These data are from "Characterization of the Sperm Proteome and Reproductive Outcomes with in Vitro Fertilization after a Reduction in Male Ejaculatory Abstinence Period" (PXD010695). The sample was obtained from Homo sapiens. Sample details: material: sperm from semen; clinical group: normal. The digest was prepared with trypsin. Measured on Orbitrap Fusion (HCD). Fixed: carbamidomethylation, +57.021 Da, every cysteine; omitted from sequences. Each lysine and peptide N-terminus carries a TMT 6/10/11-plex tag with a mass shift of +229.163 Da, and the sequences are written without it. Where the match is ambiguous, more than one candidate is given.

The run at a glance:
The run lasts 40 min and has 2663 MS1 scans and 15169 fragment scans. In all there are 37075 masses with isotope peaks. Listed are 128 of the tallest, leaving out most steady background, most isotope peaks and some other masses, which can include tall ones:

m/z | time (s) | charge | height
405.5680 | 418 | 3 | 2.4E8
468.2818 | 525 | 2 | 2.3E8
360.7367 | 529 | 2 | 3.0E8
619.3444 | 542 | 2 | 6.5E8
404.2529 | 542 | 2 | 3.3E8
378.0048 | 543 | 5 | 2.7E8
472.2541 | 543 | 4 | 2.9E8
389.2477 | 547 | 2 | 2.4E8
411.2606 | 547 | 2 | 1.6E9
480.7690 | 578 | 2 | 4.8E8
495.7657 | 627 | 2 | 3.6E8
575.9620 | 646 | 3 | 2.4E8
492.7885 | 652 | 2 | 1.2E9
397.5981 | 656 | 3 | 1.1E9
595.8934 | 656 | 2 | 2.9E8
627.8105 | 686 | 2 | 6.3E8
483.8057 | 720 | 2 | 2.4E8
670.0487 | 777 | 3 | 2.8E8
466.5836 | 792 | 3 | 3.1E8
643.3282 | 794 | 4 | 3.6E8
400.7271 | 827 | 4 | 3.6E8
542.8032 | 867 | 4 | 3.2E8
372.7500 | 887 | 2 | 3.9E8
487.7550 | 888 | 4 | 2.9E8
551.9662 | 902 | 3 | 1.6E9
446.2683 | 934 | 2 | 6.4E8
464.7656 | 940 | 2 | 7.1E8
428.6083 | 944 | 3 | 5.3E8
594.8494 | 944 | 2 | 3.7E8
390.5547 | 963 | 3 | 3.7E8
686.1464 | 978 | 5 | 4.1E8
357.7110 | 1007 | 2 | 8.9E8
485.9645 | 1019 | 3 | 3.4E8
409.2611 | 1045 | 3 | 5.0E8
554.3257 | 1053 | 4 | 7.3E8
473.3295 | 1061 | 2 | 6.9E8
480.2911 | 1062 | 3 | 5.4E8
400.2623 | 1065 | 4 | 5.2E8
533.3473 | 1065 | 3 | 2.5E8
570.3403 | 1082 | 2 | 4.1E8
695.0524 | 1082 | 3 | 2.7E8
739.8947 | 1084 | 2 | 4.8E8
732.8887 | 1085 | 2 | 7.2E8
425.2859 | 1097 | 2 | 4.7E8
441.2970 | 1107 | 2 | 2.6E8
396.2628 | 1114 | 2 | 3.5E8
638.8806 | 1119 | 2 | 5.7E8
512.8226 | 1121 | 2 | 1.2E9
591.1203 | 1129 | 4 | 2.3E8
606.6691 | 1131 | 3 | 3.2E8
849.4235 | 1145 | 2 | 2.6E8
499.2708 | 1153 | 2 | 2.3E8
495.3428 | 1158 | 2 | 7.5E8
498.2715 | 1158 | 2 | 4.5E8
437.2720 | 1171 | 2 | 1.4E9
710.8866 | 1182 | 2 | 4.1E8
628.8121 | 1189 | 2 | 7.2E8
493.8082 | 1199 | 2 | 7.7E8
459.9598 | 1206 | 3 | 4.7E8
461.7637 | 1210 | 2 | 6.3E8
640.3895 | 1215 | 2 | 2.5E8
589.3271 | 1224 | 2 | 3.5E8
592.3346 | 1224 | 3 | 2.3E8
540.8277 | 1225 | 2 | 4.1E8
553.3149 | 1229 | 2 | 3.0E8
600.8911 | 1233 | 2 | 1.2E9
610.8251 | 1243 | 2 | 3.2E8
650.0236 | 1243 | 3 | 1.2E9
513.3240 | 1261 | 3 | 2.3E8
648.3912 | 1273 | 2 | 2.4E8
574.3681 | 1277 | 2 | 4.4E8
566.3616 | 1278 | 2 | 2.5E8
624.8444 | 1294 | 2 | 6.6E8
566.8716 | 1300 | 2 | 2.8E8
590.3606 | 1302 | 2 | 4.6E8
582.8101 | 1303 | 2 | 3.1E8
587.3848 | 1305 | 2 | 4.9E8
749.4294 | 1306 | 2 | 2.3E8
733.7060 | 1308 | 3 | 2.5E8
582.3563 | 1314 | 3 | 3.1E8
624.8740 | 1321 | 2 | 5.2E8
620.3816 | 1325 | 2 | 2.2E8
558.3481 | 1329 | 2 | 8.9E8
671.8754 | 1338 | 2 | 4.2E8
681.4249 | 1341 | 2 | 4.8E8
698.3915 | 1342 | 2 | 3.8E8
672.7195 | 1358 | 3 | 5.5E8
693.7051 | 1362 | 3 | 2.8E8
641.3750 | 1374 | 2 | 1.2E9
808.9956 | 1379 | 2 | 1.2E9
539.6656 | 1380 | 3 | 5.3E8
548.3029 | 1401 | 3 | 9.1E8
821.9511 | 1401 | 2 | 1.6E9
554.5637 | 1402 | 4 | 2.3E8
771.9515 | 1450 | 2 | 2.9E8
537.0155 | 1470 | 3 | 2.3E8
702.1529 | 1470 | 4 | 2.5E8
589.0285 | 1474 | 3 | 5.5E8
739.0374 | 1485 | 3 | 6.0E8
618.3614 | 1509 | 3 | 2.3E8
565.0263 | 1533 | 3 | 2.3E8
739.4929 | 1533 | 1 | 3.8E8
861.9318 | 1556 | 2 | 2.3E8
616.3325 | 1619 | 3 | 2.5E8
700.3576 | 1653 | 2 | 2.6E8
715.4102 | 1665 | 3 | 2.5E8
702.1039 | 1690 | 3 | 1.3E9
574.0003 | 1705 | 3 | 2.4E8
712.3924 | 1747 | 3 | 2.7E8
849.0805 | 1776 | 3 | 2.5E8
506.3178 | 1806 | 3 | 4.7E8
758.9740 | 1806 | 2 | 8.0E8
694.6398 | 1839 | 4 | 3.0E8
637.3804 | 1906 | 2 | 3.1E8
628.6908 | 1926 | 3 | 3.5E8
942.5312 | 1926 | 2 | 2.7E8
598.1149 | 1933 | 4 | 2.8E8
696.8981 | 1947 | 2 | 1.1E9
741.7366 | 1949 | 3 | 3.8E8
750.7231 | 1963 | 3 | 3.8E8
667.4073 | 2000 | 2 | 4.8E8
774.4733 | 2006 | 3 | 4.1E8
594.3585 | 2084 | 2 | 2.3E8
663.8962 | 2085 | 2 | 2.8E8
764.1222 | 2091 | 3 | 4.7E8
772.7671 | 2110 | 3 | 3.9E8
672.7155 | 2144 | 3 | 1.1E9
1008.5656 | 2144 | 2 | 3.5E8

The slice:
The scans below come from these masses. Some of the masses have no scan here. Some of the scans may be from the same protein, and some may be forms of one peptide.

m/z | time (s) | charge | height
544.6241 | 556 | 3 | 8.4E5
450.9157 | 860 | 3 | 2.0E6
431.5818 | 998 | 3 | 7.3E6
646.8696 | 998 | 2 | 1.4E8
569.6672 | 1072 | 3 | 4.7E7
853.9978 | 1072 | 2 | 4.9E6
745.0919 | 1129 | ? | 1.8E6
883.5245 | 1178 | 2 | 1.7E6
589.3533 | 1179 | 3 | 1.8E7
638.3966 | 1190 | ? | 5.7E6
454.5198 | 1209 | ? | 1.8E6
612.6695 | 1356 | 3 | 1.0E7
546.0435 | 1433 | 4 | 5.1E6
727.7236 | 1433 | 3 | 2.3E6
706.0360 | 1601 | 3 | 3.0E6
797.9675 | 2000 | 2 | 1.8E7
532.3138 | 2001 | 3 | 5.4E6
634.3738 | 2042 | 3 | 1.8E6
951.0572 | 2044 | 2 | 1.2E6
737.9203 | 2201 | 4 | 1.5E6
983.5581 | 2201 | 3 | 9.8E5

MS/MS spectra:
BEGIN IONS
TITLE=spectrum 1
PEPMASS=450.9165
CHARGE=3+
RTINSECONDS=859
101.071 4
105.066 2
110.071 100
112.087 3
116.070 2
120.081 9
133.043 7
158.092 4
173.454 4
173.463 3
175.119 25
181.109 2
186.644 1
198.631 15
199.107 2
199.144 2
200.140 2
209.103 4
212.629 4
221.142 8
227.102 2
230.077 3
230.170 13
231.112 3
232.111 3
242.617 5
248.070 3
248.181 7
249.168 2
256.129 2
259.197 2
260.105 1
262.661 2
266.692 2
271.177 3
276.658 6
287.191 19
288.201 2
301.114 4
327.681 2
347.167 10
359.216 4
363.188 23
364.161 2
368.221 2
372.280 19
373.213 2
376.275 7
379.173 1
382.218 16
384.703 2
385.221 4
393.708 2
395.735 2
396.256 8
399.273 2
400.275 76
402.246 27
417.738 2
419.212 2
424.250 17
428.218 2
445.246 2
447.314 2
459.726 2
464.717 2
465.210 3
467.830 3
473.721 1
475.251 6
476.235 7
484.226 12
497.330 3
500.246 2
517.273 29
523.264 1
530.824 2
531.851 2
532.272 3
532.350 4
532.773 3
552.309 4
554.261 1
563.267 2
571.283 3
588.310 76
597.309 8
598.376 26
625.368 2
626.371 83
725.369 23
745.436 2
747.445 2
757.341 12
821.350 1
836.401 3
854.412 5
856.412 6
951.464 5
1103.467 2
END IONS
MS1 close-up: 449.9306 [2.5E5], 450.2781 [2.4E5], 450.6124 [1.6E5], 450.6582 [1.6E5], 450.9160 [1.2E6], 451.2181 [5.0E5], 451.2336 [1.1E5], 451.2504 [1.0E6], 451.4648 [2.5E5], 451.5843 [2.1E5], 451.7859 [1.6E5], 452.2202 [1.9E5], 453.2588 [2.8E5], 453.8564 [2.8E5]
Assignments: 175.119 (y1), 288.201 (y2), 402.246 (y3), 517.273 (y4), 588.310 (y5), 725.369 (y6), 363.188 (y6(2+)), 854.412 (y7), 951.464 (y8), 476.235 (y8(2+)), 532.773 (y9(2+)), 287.191 (b1), 400.275 (b2), 497.330 (b3), 626.371 (b4), 382.218 (b5(2+)), 417.738 (b6(2+)), 475.251 (b7(2+)), 532.272 (b8(2+)), 158.092 (y1-NH3), 271.177 (y2-NH3), 385.221 (y3-NH3), 500.246 (y4-NH3), 571.283 (y5-NH3), 836.401 (y7-H2O), 373.213 (b5-H2O(2+)), 523.264 (b8-H2O(2+)), 259.197 (a1), 372.280 (a2), 598.376 (a4), 181.109 (HA-CO internal), 199.107 (PE-CO internal), 209.103 (HA internal), 227.102 (PE internal), 230.077 (DN internal), 301.114 (ADN internal), 364.161 (PEH internal), 110.071 (imm(H)), 112.087 (imm(R-NH3)), 230.170 (cleaved tag)
Leading candidate: GIPEHADNLR - 99%

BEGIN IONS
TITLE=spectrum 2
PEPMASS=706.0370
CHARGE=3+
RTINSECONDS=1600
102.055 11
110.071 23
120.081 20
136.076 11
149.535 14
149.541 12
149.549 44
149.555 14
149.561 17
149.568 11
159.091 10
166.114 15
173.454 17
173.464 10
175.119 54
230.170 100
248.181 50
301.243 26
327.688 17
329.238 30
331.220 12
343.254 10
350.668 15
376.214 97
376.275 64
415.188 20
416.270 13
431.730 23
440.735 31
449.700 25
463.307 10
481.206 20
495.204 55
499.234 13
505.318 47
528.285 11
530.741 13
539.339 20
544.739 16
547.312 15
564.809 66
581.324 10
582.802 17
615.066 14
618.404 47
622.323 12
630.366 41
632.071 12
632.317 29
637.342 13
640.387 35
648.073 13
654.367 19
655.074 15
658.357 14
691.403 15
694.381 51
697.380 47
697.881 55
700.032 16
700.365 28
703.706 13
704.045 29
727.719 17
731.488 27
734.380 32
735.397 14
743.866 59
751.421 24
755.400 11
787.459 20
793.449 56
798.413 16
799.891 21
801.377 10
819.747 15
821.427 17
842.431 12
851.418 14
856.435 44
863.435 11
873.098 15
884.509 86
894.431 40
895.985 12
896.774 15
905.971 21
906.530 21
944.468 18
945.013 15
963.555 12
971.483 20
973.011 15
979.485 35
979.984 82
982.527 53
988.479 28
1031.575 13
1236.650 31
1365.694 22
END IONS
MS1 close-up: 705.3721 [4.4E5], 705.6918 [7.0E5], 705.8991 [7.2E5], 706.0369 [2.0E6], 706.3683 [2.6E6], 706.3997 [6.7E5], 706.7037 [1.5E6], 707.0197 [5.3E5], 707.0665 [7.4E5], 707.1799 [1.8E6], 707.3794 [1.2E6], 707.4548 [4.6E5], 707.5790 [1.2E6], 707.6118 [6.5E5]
Assignments: 175.119 (y1), 331.220 (y2), 166.114 (y2(2+)), 654.367 (y5), 327.688 (y5(2+)), 751.421 (y6), 376.214 (y6(2+)), 440.735 (y7(2+)), 329.238 (b1), 416.270 (b2), 547.312 (b3), 694.381 (b4), 793.449 (b5), 906.530 (b6), 963.555 (b7), 1236.650 (b10), 1365.694 (b11), 637.342 (y5-NH3), 863.435 (y7-NH3), 431.730 (y7-H2O(2+)), 301.243 (a1), 700.032 (precursor-H2O(3+)), 700.365 (precursor-NH3(3+)), 102.055 (imm(E)), 120.081 (imm(F)), 230.170 (cleaved tag)
Leading candidate: VSMFVLGTGDEPPPERR - 90%

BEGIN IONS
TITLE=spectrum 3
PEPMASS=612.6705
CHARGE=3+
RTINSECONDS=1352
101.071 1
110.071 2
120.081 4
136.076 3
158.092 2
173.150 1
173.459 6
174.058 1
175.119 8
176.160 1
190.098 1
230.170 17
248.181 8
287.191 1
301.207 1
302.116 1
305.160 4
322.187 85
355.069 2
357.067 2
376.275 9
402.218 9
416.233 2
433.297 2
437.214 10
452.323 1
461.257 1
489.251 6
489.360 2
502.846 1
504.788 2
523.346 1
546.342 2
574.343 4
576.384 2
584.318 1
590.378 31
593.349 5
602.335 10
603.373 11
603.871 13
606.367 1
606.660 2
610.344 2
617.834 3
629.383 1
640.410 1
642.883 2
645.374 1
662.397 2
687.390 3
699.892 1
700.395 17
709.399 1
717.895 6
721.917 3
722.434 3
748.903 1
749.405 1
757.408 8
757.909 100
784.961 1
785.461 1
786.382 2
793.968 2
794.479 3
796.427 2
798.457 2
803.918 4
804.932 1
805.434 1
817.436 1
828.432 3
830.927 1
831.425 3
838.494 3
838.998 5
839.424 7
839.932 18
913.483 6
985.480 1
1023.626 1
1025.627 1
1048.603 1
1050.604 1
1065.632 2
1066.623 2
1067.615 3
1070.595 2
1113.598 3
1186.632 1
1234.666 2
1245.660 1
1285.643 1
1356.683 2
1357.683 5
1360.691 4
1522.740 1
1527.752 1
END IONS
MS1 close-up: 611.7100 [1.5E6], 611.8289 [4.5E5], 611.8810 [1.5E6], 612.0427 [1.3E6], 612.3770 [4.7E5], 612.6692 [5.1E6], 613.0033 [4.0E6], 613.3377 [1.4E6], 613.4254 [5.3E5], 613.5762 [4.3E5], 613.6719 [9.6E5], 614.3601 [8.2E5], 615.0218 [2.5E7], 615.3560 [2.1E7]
Assignments: 175.119 (y1), 322.187 (y2), 437.214 (y3), 504.788 (y6(2+)), 1234.666 (y8), 617.834 (y8(2+)), 717.895 (y10(2+)), 287.191 (b1), 402.218 (b2), 489.251 (b3), 602.335 (b4), 828.432 (b6), 593.349 (b7(2+)), 642.883 (b8(2+)), 700.395 (b9(2+)), 757.909 (b10(2+)), 158.092 (y1-NH3), 305.160 (y2-NH3), 748.903 (b10-H2O(2+)), 461.257 (a3), 574.343 (a4), 606.660 (precursor-H2O(3+)), 687.390 (KVDD internal), 798.457 (PEKVD internal), 913.483 (PEKVDD internal), 120.081 (imm(F)), 230.170 (cleaved tag), 749.405 (b10-H2O(2+) M+1)
Leading candidate: GDSLPEKVDDFR - 99%

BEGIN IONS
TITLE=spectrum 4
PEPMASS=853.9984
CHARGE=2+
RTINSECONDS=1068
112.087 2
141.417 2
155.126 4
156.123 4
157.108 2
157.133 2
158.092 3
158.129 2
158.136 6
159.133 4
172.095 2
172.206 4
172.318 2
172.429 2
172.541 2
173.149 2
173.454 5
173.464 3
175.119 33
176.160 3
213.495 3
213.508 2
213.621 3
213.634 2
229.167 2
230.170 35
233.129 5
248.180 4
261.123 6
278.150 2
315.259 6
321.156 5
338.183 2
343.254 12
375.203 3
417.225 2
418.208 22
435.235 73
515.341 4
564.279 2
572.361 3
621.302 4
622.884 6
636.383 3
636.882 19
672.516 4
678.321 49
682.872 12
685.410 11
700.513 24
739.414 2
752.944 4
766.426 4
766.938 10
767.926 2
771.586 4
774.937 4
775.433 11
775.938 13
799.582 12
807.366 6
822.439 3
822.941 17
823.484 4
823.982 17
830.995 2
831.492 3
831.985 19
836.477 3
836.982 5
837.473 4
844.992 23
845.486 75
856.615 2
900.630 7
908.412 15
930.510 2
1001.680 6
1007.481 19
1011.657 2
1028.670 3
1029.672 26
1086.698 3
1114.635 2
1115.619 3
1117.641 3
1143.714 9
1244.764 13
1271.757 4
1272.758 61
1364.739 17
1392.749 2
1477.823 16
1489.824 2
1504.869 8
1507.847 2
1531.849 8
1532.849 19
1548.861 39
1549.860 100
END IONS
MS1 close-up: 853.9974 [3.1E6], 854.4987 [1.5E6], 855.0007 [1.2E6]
Assignments: 175.119 (y1), 338.183 (y2), 435.235 (y3), 564.279 (y4), 621.302 (y5), 678.321 (y6), 807.366 (y7), 908.412 (y8), 1007.481 (y9), 1364.739 (y10), 682.872 (y10(2+)), 343.254 (b1), 700.513 (b2), 799.582 (b3), 900.630 (b4), 1029.672 (b5), 515.341 (b5(2+)), 1086.698 (b6), 1143.714 (b7), 572.361 (b7(2+)), 1272.758 (b8), 636.882 (b8(2+)), 685.410 (b9(2+)), 766.938 (b10(2+)), 157.108 (y1-H2O), 158.092 (y1-NH3), 321.156 (y2-NH3), 417.225 (y3-H2O), 418.208 (y3-NH3), 1011.657 (b5-H2O), 315.259 (a1), 672.516 (a2), 771.586 (a3), 1001.680 (a5), 1244.764 (a8), 844.992 (precursor-H2O(2+)), 845.486 (precursor-NH3(2+)), 233.129 (PY-CO internal), 261.123 (PY internal), 112.087 (imm(R-NH3)), 230.170 (cleaved tag)
Leading candidate: LKVTEGGEPYR - 99%

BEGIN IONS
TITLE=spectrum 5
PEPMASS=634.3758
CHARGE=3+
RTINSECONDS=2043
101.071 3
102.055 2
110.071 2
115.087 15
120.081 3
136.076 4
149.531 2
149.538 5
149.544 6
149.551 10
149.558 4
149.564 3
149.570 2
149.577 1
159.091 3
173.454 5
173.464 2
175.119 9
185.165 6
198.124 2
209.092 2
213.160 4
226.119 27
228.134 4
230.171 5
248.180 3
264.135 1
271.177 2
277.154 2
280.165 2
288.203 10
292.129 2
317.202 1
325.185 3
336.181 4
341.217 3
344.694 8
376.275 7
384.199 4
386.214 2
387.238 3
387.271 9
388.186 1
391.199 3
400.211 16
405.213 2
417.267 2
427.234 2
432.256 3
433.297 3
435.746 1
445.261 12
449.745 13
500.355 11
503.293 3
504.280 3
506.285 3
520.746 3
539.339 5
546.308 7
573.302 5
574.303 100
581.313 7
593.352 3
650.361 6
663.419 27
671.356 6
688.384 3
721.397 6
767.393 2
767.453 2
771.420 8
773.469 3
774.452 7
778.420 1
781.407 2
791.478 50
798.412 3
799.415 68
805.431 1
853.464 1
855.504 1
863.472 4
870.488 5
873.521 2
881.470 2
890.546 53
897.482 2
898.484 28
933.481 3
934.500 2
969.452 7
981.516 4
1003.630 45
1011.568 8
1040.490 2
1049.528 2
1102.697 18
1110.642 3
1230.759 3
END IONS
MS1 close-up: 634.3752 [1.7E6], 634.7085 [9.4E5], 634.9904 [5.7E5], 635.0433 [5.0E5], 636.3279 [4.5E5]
Assignments: 175.119 (y1), 288.203 (y2), 387.271 (y3), 500.355 (y4), 663.419 (y5), 791.478 (y6), 890.546 (y7), 1003.630 (y8), 1102.697 (y9), 1230.759 (y10), 317.202 (b1), 445.261 (b3), 574.303 (b4), 671.356 (b5), 799.415 (b6), 898.484 (b7), 1011.568 (b8), 1110.642 (b9), 271.177 (y2-NH3), 774.452 (y6-NH3), 873.521 (y7-NH3), 781.407 (b6-H2O), 417.267 (a3), 546.308 (a4), 771.420 (a6), 870.488 (a7), 185.165 (VL-CO internal), 198.124 (PQ-CO internal), 213.160 (VL internal), 226.119 (PQ internal), 228.134 (QV internal), 264.135 (QY-CO internal), 277.154 (YL internal), 292.129 (QY internal), 325.185 (PQV internal), 341.217 (QVL internal), 391.199 (VQY internal), 405.213 (QYL internal), 504.280 (LVQY internal), 101.071 (imm(Q)), 102.055 (imm(E)), 136.076 (imm(Y)), 230.171 (cleaved tag)
Leading candidate: SGAEPQVLVQYLVLR - 99%

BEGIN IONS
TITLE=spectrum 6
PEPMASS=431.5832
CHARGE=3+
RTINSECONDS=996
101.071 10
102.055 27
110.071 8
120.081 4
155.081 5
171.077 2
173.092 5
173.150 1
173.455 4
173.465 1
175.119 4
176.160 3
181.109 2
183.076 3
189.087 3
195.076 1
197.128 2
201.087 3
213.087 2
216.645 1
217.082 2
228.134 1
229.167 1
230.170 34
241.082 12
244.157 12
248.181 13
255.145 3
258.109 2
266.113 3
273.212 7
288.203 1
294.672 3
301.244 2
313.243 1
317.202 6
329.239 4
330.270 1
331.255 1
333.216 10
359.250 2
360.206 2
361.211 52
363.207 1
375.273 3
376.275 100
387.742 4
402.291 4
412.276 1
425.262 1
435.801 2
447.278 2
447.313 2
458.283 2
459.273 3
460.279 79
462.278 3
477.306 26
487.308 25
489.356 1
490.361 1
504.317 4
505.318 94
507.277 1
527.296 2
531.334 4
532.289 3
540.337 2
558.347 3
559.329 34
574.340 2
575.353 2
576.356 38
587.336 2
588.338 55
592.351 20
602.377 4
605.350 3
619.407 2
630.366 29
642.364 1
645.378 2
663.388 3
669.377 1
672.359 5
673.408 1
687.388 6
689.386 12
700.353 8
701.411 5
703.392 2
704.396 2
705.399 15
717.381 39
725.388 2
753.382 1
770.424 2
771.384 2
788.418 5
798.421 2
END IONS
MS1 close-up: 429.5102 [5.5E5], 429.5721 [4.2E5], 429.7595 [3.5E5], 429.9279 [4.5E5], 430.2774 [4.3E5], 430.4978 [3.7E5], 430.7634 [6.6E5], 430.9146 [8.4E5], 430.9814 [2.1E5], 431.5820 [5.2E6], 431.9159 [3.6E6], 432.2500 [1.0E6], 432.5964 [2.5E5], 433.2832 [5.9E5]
Assignments: 376.275 (y1), 505.318 (y2), 576.356 (y3), 705.399 (y4), 361.211 (b1), 460.279 (b2), 588.338 (b3), 717.381 (b4), 788.418 (b5), 359.250 (y1-NH3), 487.308 (y2-H2O), 244.157 (y2-H2O(2+)), 558.347 (y3-H2O), 559.329 (y3-NH3), 687.388 (y4-H2O), 700.353 (b4-NH3), 771.384 (b5-NH3), 333.216 (a1), 689.386 (a4), 173.092 (EA-CO internal), 183.076 (EA-H2O internal), 201.087 (EA internal), 228.134 (VQ internal), 258.109 (QE internal), 101.071 (imm(Q)), 102.055 (imm(E)), 230.170 (cleaved tag)
Leading candidate: MVQEAEK - 99%

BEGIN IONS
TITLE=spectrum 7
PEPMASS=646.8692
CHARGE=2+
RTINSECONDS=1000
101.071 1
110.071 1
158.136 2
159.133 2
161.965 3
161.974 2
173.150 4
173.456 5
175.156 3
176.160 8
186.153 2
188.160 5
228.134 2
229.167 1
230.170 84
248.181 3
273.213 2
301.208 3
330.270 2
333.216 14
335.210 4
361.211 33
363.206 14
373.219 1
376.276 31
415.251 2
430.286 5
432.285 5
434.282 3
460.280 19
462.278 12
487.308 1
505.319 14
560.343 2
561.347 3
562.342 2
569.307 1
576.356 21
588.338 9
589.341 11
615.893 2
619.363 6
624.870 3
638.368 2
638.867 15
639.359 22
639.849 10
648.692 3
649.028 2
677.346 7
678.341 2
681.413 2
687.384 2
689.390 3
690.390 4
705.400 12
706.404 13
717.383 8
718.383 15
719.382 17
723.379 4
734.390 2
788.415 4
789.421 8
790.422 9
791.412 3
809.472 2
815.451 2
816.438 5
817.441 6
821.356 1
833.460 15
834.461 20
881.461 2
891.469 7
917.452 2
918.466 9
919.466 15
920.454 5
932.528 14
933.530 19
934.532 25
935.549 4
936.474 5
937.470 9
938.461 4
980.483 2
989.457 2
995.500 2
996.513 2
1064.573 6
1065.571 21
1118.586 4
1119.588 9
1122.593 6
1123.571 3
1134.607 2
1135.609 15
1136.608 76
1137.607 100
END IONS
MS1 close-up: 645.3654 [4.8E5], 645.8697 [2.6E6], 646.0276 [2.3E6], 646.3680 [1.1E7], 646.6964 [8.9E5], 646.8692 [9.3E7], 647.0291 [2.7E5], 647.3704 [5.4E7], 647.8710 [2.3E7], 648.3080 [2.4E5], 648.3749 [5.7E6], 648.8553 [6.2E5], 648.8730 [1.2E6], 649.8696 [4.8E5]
Same neutral mass as scan 6, in a different charge state and at about the same time. Recurring here: that scan's b2, b3, b4, b5, y1, y2, y3 and y4.
Assignments: 376.276 (y1), 505.319 (y2), 576.356 (y3), 705.400 (y4), 833.460 (y5), 932.528 (y6), 361.211 (b1), 460.280 (b2), 588.338 (b3), 717.383 (b4), 788.415 (b5), 917.452 (b6), 487.308 (y2-H2O), 687.384 (y4-H2O), 815.451 (y5-H2O), 816.438 (y5-NH3), 333.216 (a1), 432.285 (a2), 560.343 (a3), 689.390 (a4), 101.071 (imm(Q)), 230.170 (cleaved tag)
Leading candidate: MVQEAEK - 99%

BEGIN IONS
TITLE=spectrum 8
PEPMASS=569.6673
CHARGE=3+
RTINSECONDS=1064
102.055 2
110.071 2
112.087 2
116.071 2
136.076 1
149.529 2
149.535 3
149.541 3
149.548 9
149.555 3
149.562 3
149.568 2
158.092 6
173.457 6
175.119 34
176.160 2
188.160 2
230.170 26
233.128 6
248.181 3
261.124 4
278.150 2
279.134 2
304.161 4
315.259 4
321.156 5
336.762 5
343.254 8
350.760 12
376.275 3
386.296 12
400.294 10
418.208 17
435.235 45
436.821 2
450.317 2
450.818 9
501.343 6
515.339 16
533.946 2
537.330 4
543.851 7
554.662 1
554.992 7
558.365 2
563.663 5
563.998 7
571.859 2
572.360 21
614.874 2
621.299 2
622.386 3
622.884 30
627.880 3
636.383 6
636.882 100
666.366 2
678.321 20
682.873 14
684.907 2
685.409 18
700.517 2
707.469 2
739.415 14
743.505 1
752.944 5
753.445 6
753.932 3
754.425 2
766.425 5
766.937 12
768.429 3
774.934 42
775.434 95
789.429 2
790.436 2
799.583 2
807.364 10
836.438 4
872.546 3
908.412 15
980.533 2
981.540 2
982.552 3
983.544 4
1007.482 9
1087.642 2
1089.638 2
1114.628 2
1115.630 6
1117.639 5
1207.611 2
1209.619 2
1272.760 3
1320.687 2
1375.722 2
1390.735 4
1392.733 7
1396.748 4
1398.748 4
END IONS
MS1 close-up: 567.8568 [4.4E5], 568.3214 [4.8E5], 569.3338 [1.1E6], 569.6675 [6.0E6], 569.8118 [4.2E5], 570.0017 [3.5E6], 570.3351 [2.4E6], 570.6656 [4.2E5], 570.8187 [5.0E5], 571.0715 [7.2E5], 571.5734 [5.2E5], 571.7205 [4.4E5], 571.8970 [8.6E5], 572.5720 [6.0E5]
Same neutral mass as scan 4, in a different charge state and at about the same time. Recurring here: that scan's y1, y3, y5, y6, y7, y8, y9 and y10(2+).
Assignments: 175.119 (y1), 435.235 (y3), 621.299 (y5), 678.321 (y6), 807.364 (y7), 908.412 (y8), 1007.482 (y9), 682.873 (y10(2+)), 343.254 (b1), 700.517 (b2), 350.760 (b2(2+)), 799.583 (b3), 400.294 (b3(2+)), 450.818 (b4(2+)), 515.339 (b5(2+)), 543.851 (b6(2+)), 572.360 (b7(2+)), 1272.760 (b8), 636.882 (b8(2+)), 685.409 (b9(2+)), 766.937 (b10(2+)), 158.092 (y1-NH3), 321.156 (y2-NH3), 418.208 (y3-NH3), 627.880 (b8-H2O(2+)), 315.259 (a1), 563.663 (precursor-H2O(3+)), 233.128 (PY-CO internal), 261.124 (PY internal), 102.055 (imm(E)), 112.087 (imm(R-NH3)), 136.076 (imm(Y)), 230.170 (cleaved tag), 563.998 (precursor-H2O(3+) M+1)
Leading candidate: LKVTEGGEPYR - 99%

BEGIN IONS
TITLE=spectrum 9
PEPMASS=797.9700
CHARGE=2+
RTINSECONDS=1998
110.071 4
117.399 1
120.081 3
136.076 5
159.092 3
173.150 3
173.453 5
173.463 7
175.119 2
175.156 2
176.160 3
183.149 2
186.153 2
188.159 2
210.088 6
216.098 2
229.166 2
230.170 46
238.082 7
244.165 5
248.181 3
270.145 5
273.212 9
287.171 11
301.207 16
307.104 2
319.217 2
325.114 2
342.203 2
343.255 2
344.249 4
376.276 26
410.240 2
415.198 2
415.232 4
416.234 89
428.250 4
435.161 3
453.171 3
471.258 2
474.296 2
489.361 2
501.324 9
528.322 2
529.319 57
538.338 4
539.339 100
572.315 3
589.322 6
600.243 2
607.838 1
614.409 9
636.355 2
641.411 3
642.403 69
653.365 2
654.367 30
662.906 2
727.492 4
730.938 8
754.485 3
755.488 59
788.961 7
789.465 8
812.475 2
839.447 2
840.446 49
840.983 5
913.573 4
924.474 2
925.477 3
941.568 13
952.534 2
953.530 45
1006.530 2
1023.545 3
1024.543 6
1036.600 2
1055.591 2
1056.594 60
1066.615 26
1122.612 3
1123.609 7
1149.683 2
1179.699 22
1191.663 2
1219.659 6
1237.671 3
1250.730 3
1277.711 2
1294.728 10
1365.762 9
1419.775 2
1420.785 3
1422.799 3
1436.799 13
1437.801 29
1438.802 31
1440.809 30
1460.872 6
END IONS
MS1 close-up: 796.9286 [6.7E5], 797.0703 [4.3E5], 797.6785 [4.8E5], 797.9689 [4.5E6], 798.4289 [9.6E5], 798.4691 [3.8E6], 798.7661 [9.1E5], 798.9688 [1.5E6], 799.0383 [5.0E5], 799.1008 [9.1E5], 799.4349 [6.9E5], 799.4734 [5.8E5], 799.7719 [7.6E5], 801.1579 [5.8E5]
Assignments: 376.276 (y1), 539.339 (y2), 654.367 (y3), 840.446 (y4), 953.530 (y5), 1066.615 (y6), 1179.699 (y7), 1294.728 (y8), 301.207 (b1), 416.234 (b2), 529.319 (b3), 642.403 (b4), 755.488 (b5), 941.568 (b6), 1056.594 (b7), 1219.659 (b8), 636.355 (y3-H2O), 1277.711 (y8-NH3), 273.212 (a1), 501.324 (a3), 614.409 (a4), 727.492 (a5), 913.573 (a6), 1191.663 (a8), 788.961 (precursor-H2O(2+)), 342.203 (DII internal), 415.198 (LWD internal), 136.076 (imm(Y)), 159.092 (imm(W)), 230.170 (cleaved tag), 789.465 (precursor-H2O(2+) M+1)
Leading candidate: ADIILWDYK - 99%

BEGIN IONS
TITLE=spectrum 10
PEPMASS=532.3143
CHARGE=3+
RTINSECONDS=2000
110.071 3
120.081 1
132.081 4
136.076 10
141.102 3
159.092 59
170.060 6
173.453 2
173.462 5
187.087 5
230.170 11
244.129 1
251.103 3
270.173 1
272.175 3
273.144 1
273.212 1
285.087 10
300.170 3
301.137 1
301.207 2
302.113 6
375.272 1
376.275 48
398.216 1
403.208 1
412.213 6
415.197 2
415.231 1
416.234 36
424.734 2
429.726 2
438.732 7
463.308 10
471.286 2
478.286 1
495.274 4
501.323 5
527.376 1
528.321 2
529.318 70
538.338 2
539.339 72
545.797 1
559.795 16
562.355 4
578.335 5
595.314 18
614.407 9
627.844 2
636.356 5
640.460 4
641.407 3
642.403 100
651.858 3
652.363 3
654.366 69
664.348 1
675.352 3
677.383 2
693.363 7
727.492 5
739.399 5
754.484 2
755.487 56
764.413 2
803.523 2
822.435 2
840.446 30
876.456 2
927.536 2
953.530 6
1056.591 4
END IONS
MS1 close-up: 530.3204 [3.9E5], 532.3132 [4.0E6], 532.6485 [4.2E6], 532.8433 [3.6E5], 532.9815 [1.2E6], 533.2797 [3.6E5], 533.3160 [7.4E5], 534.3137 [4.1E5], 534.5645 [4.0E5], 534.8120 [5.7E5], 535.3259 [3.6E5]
The same neutral mass as scan 9, at another charge and at about the same time. Recurring here: scan 9's b4, b5, b7, y1, y2, y3, y4 and y5.
Assignments: 376.275 (y1), 539.339 (y2), 270.173 (y2(2+)), 654.366 (y3), 840.446 (y4), 953.530 (y5), 301.207 (b1), 416.234 (b2), 529.318 (b3), 642.403 (b4), 755.487 (b5), 1056.591 (b7), 636.356 (y3-H2O), 822.435 (y4-H2O), 412.213 (y4-NH3(2+)), 273.212 (a1), 501.323 (a3), 614.407 (a4), 727.492 (a5), 272.175 (LW-CO internal), 300.170 (LW internal), 302.113 (WD internal), 415.197 (LWD internal), 136.076 (imm(Y)), 159.092 (imm(W)), 230.170 (cleaved tag)
Leading candidate: ADIILWDYK - 99%

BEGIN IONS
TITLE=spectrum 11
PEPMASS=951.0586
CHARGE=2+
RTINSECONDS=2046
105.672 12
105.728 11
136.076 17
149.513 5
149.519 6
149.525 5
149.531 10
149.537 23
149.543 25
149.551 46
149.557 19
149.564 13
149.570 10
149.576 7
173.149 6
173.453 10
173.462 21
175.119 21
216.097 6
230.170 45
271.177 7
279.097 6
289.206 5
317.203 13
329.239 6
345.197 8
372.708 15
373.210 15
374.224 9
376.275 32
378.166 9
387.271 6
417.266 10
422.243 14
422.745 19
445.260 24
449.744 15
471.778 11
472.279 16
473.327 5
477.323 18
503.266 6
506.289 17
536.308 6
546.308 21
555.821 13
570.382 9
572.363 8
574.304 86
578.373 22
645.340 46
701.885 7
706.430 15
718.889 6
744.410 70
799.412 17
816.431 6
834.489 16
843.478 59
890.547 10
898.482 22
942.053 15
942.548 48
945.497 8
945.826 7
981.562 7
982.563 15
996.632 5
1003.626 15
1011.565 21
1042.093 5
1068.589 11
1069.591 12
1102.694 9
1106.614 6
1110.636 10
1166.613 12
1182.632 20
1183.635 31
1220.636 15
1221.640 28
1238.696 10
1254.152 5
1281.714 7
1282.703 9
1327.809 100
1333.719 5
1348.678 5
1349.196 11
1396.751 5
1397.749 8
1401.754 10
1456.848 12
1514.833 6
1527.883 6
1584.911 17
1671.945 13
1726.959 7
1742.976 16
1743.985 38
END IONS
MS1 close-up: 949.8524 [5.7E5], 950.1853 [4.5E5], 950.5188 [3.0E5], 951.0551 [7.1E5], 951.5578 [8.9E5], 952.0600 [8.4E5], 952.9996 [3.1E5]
The same neutral mass as scan 5, in a different charge state and at about the same time. Shared peaks include scan 5's b7, b8, b9, y1, y3, y7, y8 and y9.
Assignments: 175.119 (y1), 387.271 (y3), 890.547 (y7), 1003.626 (y8), 1102.694 (y9), 1327.809 (y11), 1456.848 (y12), 1527.883 (y13), 1584.911 (y14), 317.203 (b1), 374.224 (b2), 445.260 (b3), 574.304 (b4), 799.412 (b6), 898.482 (b7), 1011.565 (b8), 1110.636 (b9), 1238.696 (b10), 1401.754 (b11), 1514.833 (b12), 271.177 (y2-NH3), 289.206 (a1), 417.266 (a3), 546.308 (a4), 942.053 (precursor-H2O(2+)), 942.548 (precursor-NH3(2+)), 136.076 (imm(Y)), 230.170 (cleaved tag)
Leading candidate: SGAEPQVLVQYLVLR - 99%

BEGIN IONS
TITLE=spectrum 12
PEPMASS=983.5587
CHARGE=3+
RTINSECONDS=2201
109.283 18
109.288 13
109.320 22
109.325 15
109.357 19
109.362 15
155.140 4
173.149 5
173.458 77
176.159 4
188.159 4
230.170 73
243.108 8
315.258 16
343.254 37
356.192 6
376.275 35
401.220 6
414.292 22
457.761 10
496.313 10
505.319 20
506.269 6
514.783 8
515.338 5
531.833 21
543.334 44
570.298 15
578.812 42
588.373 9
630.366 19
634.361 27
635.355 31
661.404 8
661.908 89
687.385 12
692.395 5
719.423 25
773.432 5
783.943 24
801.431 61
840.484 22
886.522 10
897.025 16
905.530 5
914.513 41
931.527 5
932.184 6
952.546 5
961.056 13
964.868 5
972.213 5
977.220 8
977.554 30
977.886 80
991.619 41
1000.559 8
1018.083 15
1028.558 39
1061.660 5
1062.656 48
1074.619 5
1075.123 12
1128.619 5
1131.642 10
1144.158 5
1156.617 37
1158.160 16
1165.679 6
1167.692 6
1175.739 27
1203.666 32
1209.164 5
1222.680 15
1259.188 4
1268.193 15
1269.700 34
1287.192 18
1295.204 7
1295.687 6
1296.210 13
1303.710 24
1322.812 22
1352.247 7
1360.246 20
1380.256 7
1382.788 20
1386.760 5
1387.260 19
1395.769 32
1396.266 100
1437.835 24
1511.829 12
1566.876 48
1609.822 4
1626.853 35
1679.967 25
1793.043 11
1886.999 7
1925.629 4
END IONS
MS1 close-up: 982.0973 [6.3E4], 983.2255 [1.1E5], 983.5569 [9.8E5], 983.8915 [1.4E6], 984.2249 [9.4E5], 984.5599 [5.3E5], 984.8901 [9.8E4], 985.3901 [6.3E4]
Assignments: 376.275 (y1), 505.319 (y2), 634.361 (y3), 991.619 (y4), 496.313 (y4(2+)), 1062.656 (y5), 531.833 (y5(2+)), 1175.739 (y6), 588.373 (y6(2+)), 1322.812 (y7), 661.908 (y7(2+)), 1437.835 (y8), 719.423 (y8(2+)), 1566.876 (y9), 783.943 (y9(2+)), 1679.967 (y10), 840.484 (y10(2+)), 1793.043 (y11), 897.025 (y11(2+)), 961.056 (y12(2+)), 1018.083 (y13(2+)), 1074.619 (y14(2+)), 1131.642 (y15(2+)), 1203.666 (y17(2+)), 1268.193 (y18(2+)), 1303.710 (y19(2+)), 343.254 (b1), 414.292 (b2), 543.334 (b3), 630.366 (b4), 687.385 (b5), 801.431 (b6), 914.513 (b7), 1028.558 (b8), 1156.617 (b9), 1269.700 (b10), 1382.788 (b11), 1511.829 (b12), 1626.853 (b13), 1886.999 (b15), 1158.160 (b17(2+)), 1222.680 (b18(2+)), 1287.192 (b19(2+)), 952.546 (y12-NH3(2+)), 1259.188 (y18-H2O(2+)), 1295.204 (y19-NH3(2+)), 1609.822 (b13-NH3), 315.258 (a1), 515.338 (a3), 773.432 (a6), 886.522 (a7), 1000.559 (a8), 1128.619 (a9), 977.554 (precursor-H2O(3+)), 977.886 (precursor-NH3(3+)), 243.108 (NQ internal), 356.192 (LNQ internal), 230.170 (cleaved tag), 1075.123 (y14(2+) M+1)
Leading candidate: LAESGNLNQLIEDFLAKEEK - 99%

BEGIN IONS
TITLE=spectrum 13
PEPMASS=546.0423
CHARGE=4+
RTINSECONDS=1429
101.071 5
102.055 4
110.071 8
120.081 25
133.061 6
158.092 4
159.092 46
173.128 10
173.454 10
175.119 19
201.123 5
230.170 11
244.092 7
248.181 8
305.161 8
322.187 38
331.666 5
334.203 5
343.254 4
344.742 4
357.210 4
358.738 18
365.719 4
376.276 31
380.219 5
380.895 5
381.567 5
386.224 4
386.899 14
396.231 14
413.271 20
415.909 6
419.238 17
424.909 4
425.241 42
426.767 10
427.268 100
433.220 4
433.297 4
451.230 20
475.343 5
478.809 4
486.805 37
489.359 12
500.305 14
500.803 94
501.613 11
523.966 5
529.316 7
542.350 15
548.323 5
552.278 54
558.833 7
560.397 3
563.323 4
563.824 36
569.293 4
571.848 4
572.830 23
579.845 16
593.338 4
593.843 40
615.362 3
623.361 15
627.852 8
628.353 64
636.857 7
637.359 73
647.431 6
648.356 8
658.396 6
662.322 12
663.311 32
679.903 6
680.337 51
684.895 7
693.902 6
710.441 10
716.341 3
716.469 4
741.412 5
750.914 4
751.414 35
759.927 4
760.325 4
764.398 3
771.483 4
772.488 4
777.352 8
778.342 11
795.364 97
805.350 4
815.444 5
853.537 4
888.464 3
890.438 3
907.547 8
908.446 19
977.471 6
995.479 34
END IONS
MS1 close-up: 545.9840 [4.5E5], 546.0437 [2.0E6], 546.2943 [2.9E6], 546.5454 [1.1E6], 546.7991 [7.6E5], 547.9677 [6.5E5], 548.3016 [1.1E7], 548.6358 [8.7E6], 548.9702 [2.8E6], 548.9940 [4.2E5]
Assignments: 175.119 (y1), 322.187 (y2), 451.230 (y3), 552.278 (y4), 680.337 (y5), 795.364 (y6), 908.446 (y7), 995.479 (y8), 716.469 (b2), 358.738 (b2(2+)), 853.537 (b3), 427.268 (b3(2+)), 500.803 (b4(2+)), 334.203 (b4(3+)), 593.843 (b5(2+)), 396.231 (b5(3+)), 637.359 (b6(2+)), 425.241 (b6(3+)), 693.902 (b7(2+)), 751.414 (b8(2+)), 815.444 (b9(2+)), 158.092 (y1-NH3), 305.161 (y2-NH3), 433.220 (y3-H2O), 662.322 (y5-H2O), 663.311 (y5-NH3), 331.666 (y5-H2O(2+)), 777.352 (y6-H2O), 778.342 (y6-NH3), 890.438 (y7-H2O), 977.471 (y8-H2O), 628.353 (b6-H2O(2+)), 684.895 (b7-H2O(2+)), 173.128 (SI-CO internal), 201.123 (SI internal), 244.092 (DQ internal), 101.071 (imm(Q)), 102.055 (imm(E)), 110.071 (imm(H)), 120.081 (imm(F)), 159.092 (imm(W)), 230.170 (cleaved tag)
Leading candidate: KEHFWSIDQTEFR - 99%
Probable second peptide in the scan: SEVLLVSEDGK (3+, m/z 545.32): 376.276 (y1), 433.297 (y2), 548.323 (y3), 658.396 (b4), 764.398 (y5), 771.483 (b5)

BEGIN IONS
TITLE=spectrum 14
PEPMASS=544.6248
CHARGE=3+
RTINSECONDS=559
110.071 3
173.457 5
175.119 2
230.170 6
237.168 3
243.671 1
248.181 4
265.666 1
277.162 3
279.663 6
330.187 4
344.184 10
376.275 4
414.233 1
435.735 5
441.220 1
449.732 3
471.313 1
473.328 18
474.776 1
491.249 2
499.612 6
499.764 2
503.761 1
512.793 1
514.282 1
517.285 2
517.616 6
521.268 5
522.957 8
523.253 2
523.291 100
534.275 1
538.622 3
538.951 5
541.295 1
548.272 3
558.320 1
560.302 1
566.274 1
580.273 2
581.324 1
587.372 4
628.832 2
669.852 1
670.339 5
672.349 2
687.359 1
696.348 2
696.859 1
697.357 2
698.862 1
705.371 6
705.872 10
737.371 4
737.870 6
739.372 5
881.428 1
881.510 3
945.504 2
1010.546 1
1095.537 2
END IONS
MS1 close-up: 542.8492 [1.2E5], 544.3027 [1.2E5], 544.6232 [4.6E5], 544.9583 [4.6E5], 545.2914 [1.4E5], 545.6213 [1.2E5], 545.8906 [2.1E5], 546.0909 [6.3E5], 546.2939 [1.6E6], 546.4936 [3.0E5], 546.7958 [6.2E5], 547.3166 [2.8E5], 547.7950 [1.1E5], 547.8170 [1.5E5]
Assignments: 376.275 (y1), 473.328 (y2), 237.168 (y2(2+)), 587.372 (y3), 945.504 (y6), 558.320 (b3), 279.663 (b3(2+)), 687.359 (b4), 344.184 (b4(2+)), 449.732 (b6(2+)), 523.253 (b7(2+)), 580.273 (b8(2+)), 881.510 (y6-CH4SO), 1010.546 (y7-CH4SO), 541.295 (b3-NH3), 670.339 (b4-NH3), 881.428 (b6-NH3), 441.220 (b6-NH3(2+)), 1095.537 (b8-CH4SO), 523.291 (precursor-CH4SO(3+)), 538.622 (precursor-H2O(3+)), 538.951 (precursor-NH3(3+)), 230.170 (cleaved tag)
Leading candidate: GRDEPNM(+15.99)NPK - 99%

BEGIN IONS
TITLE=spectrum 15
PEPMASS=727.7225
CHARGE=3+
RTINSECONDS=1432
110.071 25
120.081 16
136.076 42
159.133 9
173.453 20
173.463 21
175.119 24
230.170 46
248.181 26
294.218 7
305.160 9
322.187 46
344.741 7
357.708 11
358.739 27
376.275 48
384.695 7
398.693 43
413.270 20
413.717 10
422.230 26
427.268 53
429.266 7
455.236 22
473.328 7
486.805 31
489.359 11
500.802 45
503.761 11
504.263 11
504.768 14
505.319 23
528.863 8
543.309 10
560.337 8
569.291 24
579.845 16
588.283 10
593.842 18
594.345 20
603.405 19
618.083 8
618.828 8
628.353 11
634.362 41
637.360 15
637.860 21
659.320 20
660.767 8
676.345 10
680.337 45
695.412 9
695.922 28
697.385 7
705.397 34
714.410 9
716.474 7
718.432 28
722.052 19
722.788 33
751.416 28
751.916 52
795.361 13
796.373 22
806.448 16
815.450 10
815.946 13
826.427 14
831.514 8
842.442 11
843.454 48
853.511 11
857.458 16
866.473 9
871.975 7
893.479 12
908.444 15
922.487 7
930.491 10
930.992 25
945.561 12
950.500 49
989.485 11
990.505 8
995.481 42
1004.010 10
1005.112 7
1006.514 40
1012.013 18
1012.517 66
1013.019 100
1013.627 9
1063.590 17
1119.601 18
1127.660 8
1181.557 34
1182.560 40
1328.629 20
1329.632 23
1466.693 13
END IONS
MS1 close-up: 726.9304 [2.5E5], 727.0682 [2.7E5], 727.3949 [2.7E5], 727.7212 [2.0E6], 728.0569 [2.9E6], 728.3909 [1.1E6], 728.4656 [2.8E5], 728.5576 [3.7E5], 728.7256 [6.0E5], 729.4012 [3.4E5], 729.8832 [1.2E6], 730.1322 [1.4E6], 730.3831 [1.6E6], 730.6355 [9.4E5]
The same neutral mass as scan 13, at another charge and at about the same time. Shared peaks include that scan's b8(2+), b9(2+), y1, y2, y5, y6, y7 and y8.
Assignments: 175.119 (y1), 322.187 (y2), 680.337 (y5), 795.361 (y6), 908.444 (y7), 995.481 (y8), 1181.557 (y9), 1328.629 (y10), 294.218 (b1(2+)), 716.474 (b2), 358.739 (b2(2+)), 427.268 (b3(2+)), 500.802 (b4(2+)), 593.842 (b5(2+)), 637.360 (b6(2+)), 751.416 (b8(2+)), 815.450 (b9(2+)), 930.491 (b11(2+)), 305.160 (y2-NH3), 628.353 (b6-H2O(2+)), 857.458 (b10-NH3(2+)), 722.052 (precursor-NH3(3+)), 110.071 (imm(H)), 120.081 (imm(F)), 230.170 (cleaved tag), 594.345 (b5(2+) M+1), 637.860 (b6(2+) M+1), 815.946 (b9(2+) M+1), 1182.560 (y9 M+1), 1329.632 (y10 M+1)
Leading candidate: KEHFWSIDQTEFR - 99%

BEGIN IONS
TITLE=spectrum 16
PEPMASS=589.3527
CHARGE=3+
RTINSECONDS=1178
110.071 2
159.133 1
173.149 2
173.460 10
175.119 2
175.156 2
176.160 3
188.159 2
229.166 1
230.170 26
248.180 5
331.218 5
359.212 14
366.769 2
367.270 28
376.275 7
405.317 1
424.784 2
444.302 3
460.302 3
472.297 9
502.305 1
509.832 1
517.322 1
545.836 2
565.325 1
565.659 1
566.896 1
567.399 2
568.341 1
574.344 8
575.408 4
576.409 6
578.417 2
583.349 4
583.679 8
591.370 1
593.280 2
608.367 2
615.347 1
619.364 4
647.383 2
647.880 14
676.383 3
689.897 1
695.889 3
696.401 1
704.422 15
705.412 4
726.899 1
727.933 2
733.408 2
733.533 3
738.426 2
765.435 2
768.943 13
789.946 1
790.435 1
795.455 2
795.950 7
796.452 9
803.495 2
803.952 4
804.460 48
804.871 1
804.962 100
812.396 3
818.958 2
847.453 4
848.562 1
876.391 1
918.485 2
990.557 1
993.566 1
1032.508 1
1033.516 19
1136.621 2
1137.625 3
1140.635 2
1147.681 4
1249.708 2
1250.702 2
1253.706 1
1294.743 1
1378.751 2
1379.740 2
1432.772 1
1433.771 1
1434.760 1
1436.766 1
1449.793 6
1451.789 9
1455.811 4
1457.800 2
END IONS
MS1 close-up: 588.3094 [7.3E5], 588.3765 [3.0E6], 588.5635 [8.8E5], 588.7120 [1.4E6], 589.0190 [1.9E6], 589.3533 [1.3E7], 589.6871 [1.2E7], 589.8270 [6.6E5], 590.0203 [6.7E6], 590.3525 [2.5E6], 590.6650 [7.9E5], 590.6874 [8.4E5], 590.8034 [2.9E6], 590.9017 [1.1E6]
Assignments: 376.275 (y1), 733.533 (y2), 367.270 (y2(2+)), 848.562 (y3), 424.784 (y3(2+)), 460.302 (y4(2+)), 517.322 (y5(2+)), 545.836 (y6(2+)), 1147.681 (y7), 574.344 (y7(2+)), 1294.743 (y8), 647.880 (y8(2+)), 704.422 (y9(2+)), 359.212 (b1), 472.297 (b2), 619.364 (b3), 676.383 (b4), 733.408 (b5), 847.453 (b6), 918.485 (b7), 1033.516 (b8), 695.889 (b9(2+)), 331.218 (a1), 444.302 (a2), 591.370 (a3), 705.412 (a5), 583.349 (precursor-H2O(3+)), 583.679 (precursor-NH3(3+)), 230.170 (cleaved tag)
Leading candidate: EIFGGNADKK - 99%

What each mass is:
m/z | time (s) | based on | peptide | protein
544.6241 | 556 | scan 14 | GRDEPNM(+15.99)NPK | MYOF (or a close relative)
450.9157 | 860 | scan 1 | GIPEHADNLR | GANAB
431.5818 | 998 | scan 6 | MVQEAEK | HSPA8 (or a close relative)
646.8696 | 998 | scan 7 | MVQEAEK | HSPA8 (or a close relative)
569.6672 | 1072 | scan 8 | LKVTEGGEPYR | GANAB
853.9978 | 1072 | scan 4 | LKVTEGGEPYR | GANAB
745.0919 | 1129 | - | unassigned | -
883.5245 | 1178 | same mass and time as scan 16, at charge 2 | EIFGGNADKK | MYOF
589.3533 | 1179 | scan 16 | EIFGGNADKK | MYOF
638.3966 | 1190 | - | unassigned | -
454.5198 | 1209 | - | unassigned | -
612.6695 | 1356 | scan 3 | GDSLPEKVDDFR | CCDC63
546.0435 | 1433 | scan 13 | KEHFWSIDQTEFR | MYOF
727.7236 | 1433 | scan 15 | KEHFWSIDQTEFR | MYOF
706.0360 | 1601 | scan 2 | VSMFVLGTGDEPPPERR | MYOF
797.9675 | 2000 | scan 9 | ADIILWDYK | CFAP52
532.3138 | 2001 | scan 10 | ADIILWDYK | CFAP52
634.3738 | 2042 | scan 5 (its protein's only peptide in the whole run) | SGAEPQVLVQYLVLR | PTRHD1 (rests on one peptide)
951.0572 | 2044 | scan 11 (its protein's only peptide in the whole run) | SGAEPQVLVQYLVLR | PTRHD1 (rests on one peptide)
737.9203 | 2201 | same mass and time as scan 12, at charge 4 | LAESGNLNQLIEDFLAKEEK | CCDC63
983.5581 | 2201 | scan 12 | LAESGNLNQLIEDFLAKEEK | CCDC63

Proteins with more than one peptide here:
- Scans 1, 4 and 8: 2 peptides of Neutral alpha-glucosidase AB (GANAB, Q14697). These scans cover residues 258-278 of its 944 residues.
- Scans 2, 13, 14, 15 and 16: 4 peptides of Myoferlin (MYOF, Q9NZM1). These scans cover residues 318-334, 383-392, 1866-1878 and 1986-1995 of its 2061 residues. 1 of the peptides could also come from a close relative.
- Scans 3 and 12: 2 peptides of Coiled-coil domain-containing protein 63 (CCDC63, Q8NA47). These scans cover residues 313-332 and 545-556 of its 563 residues.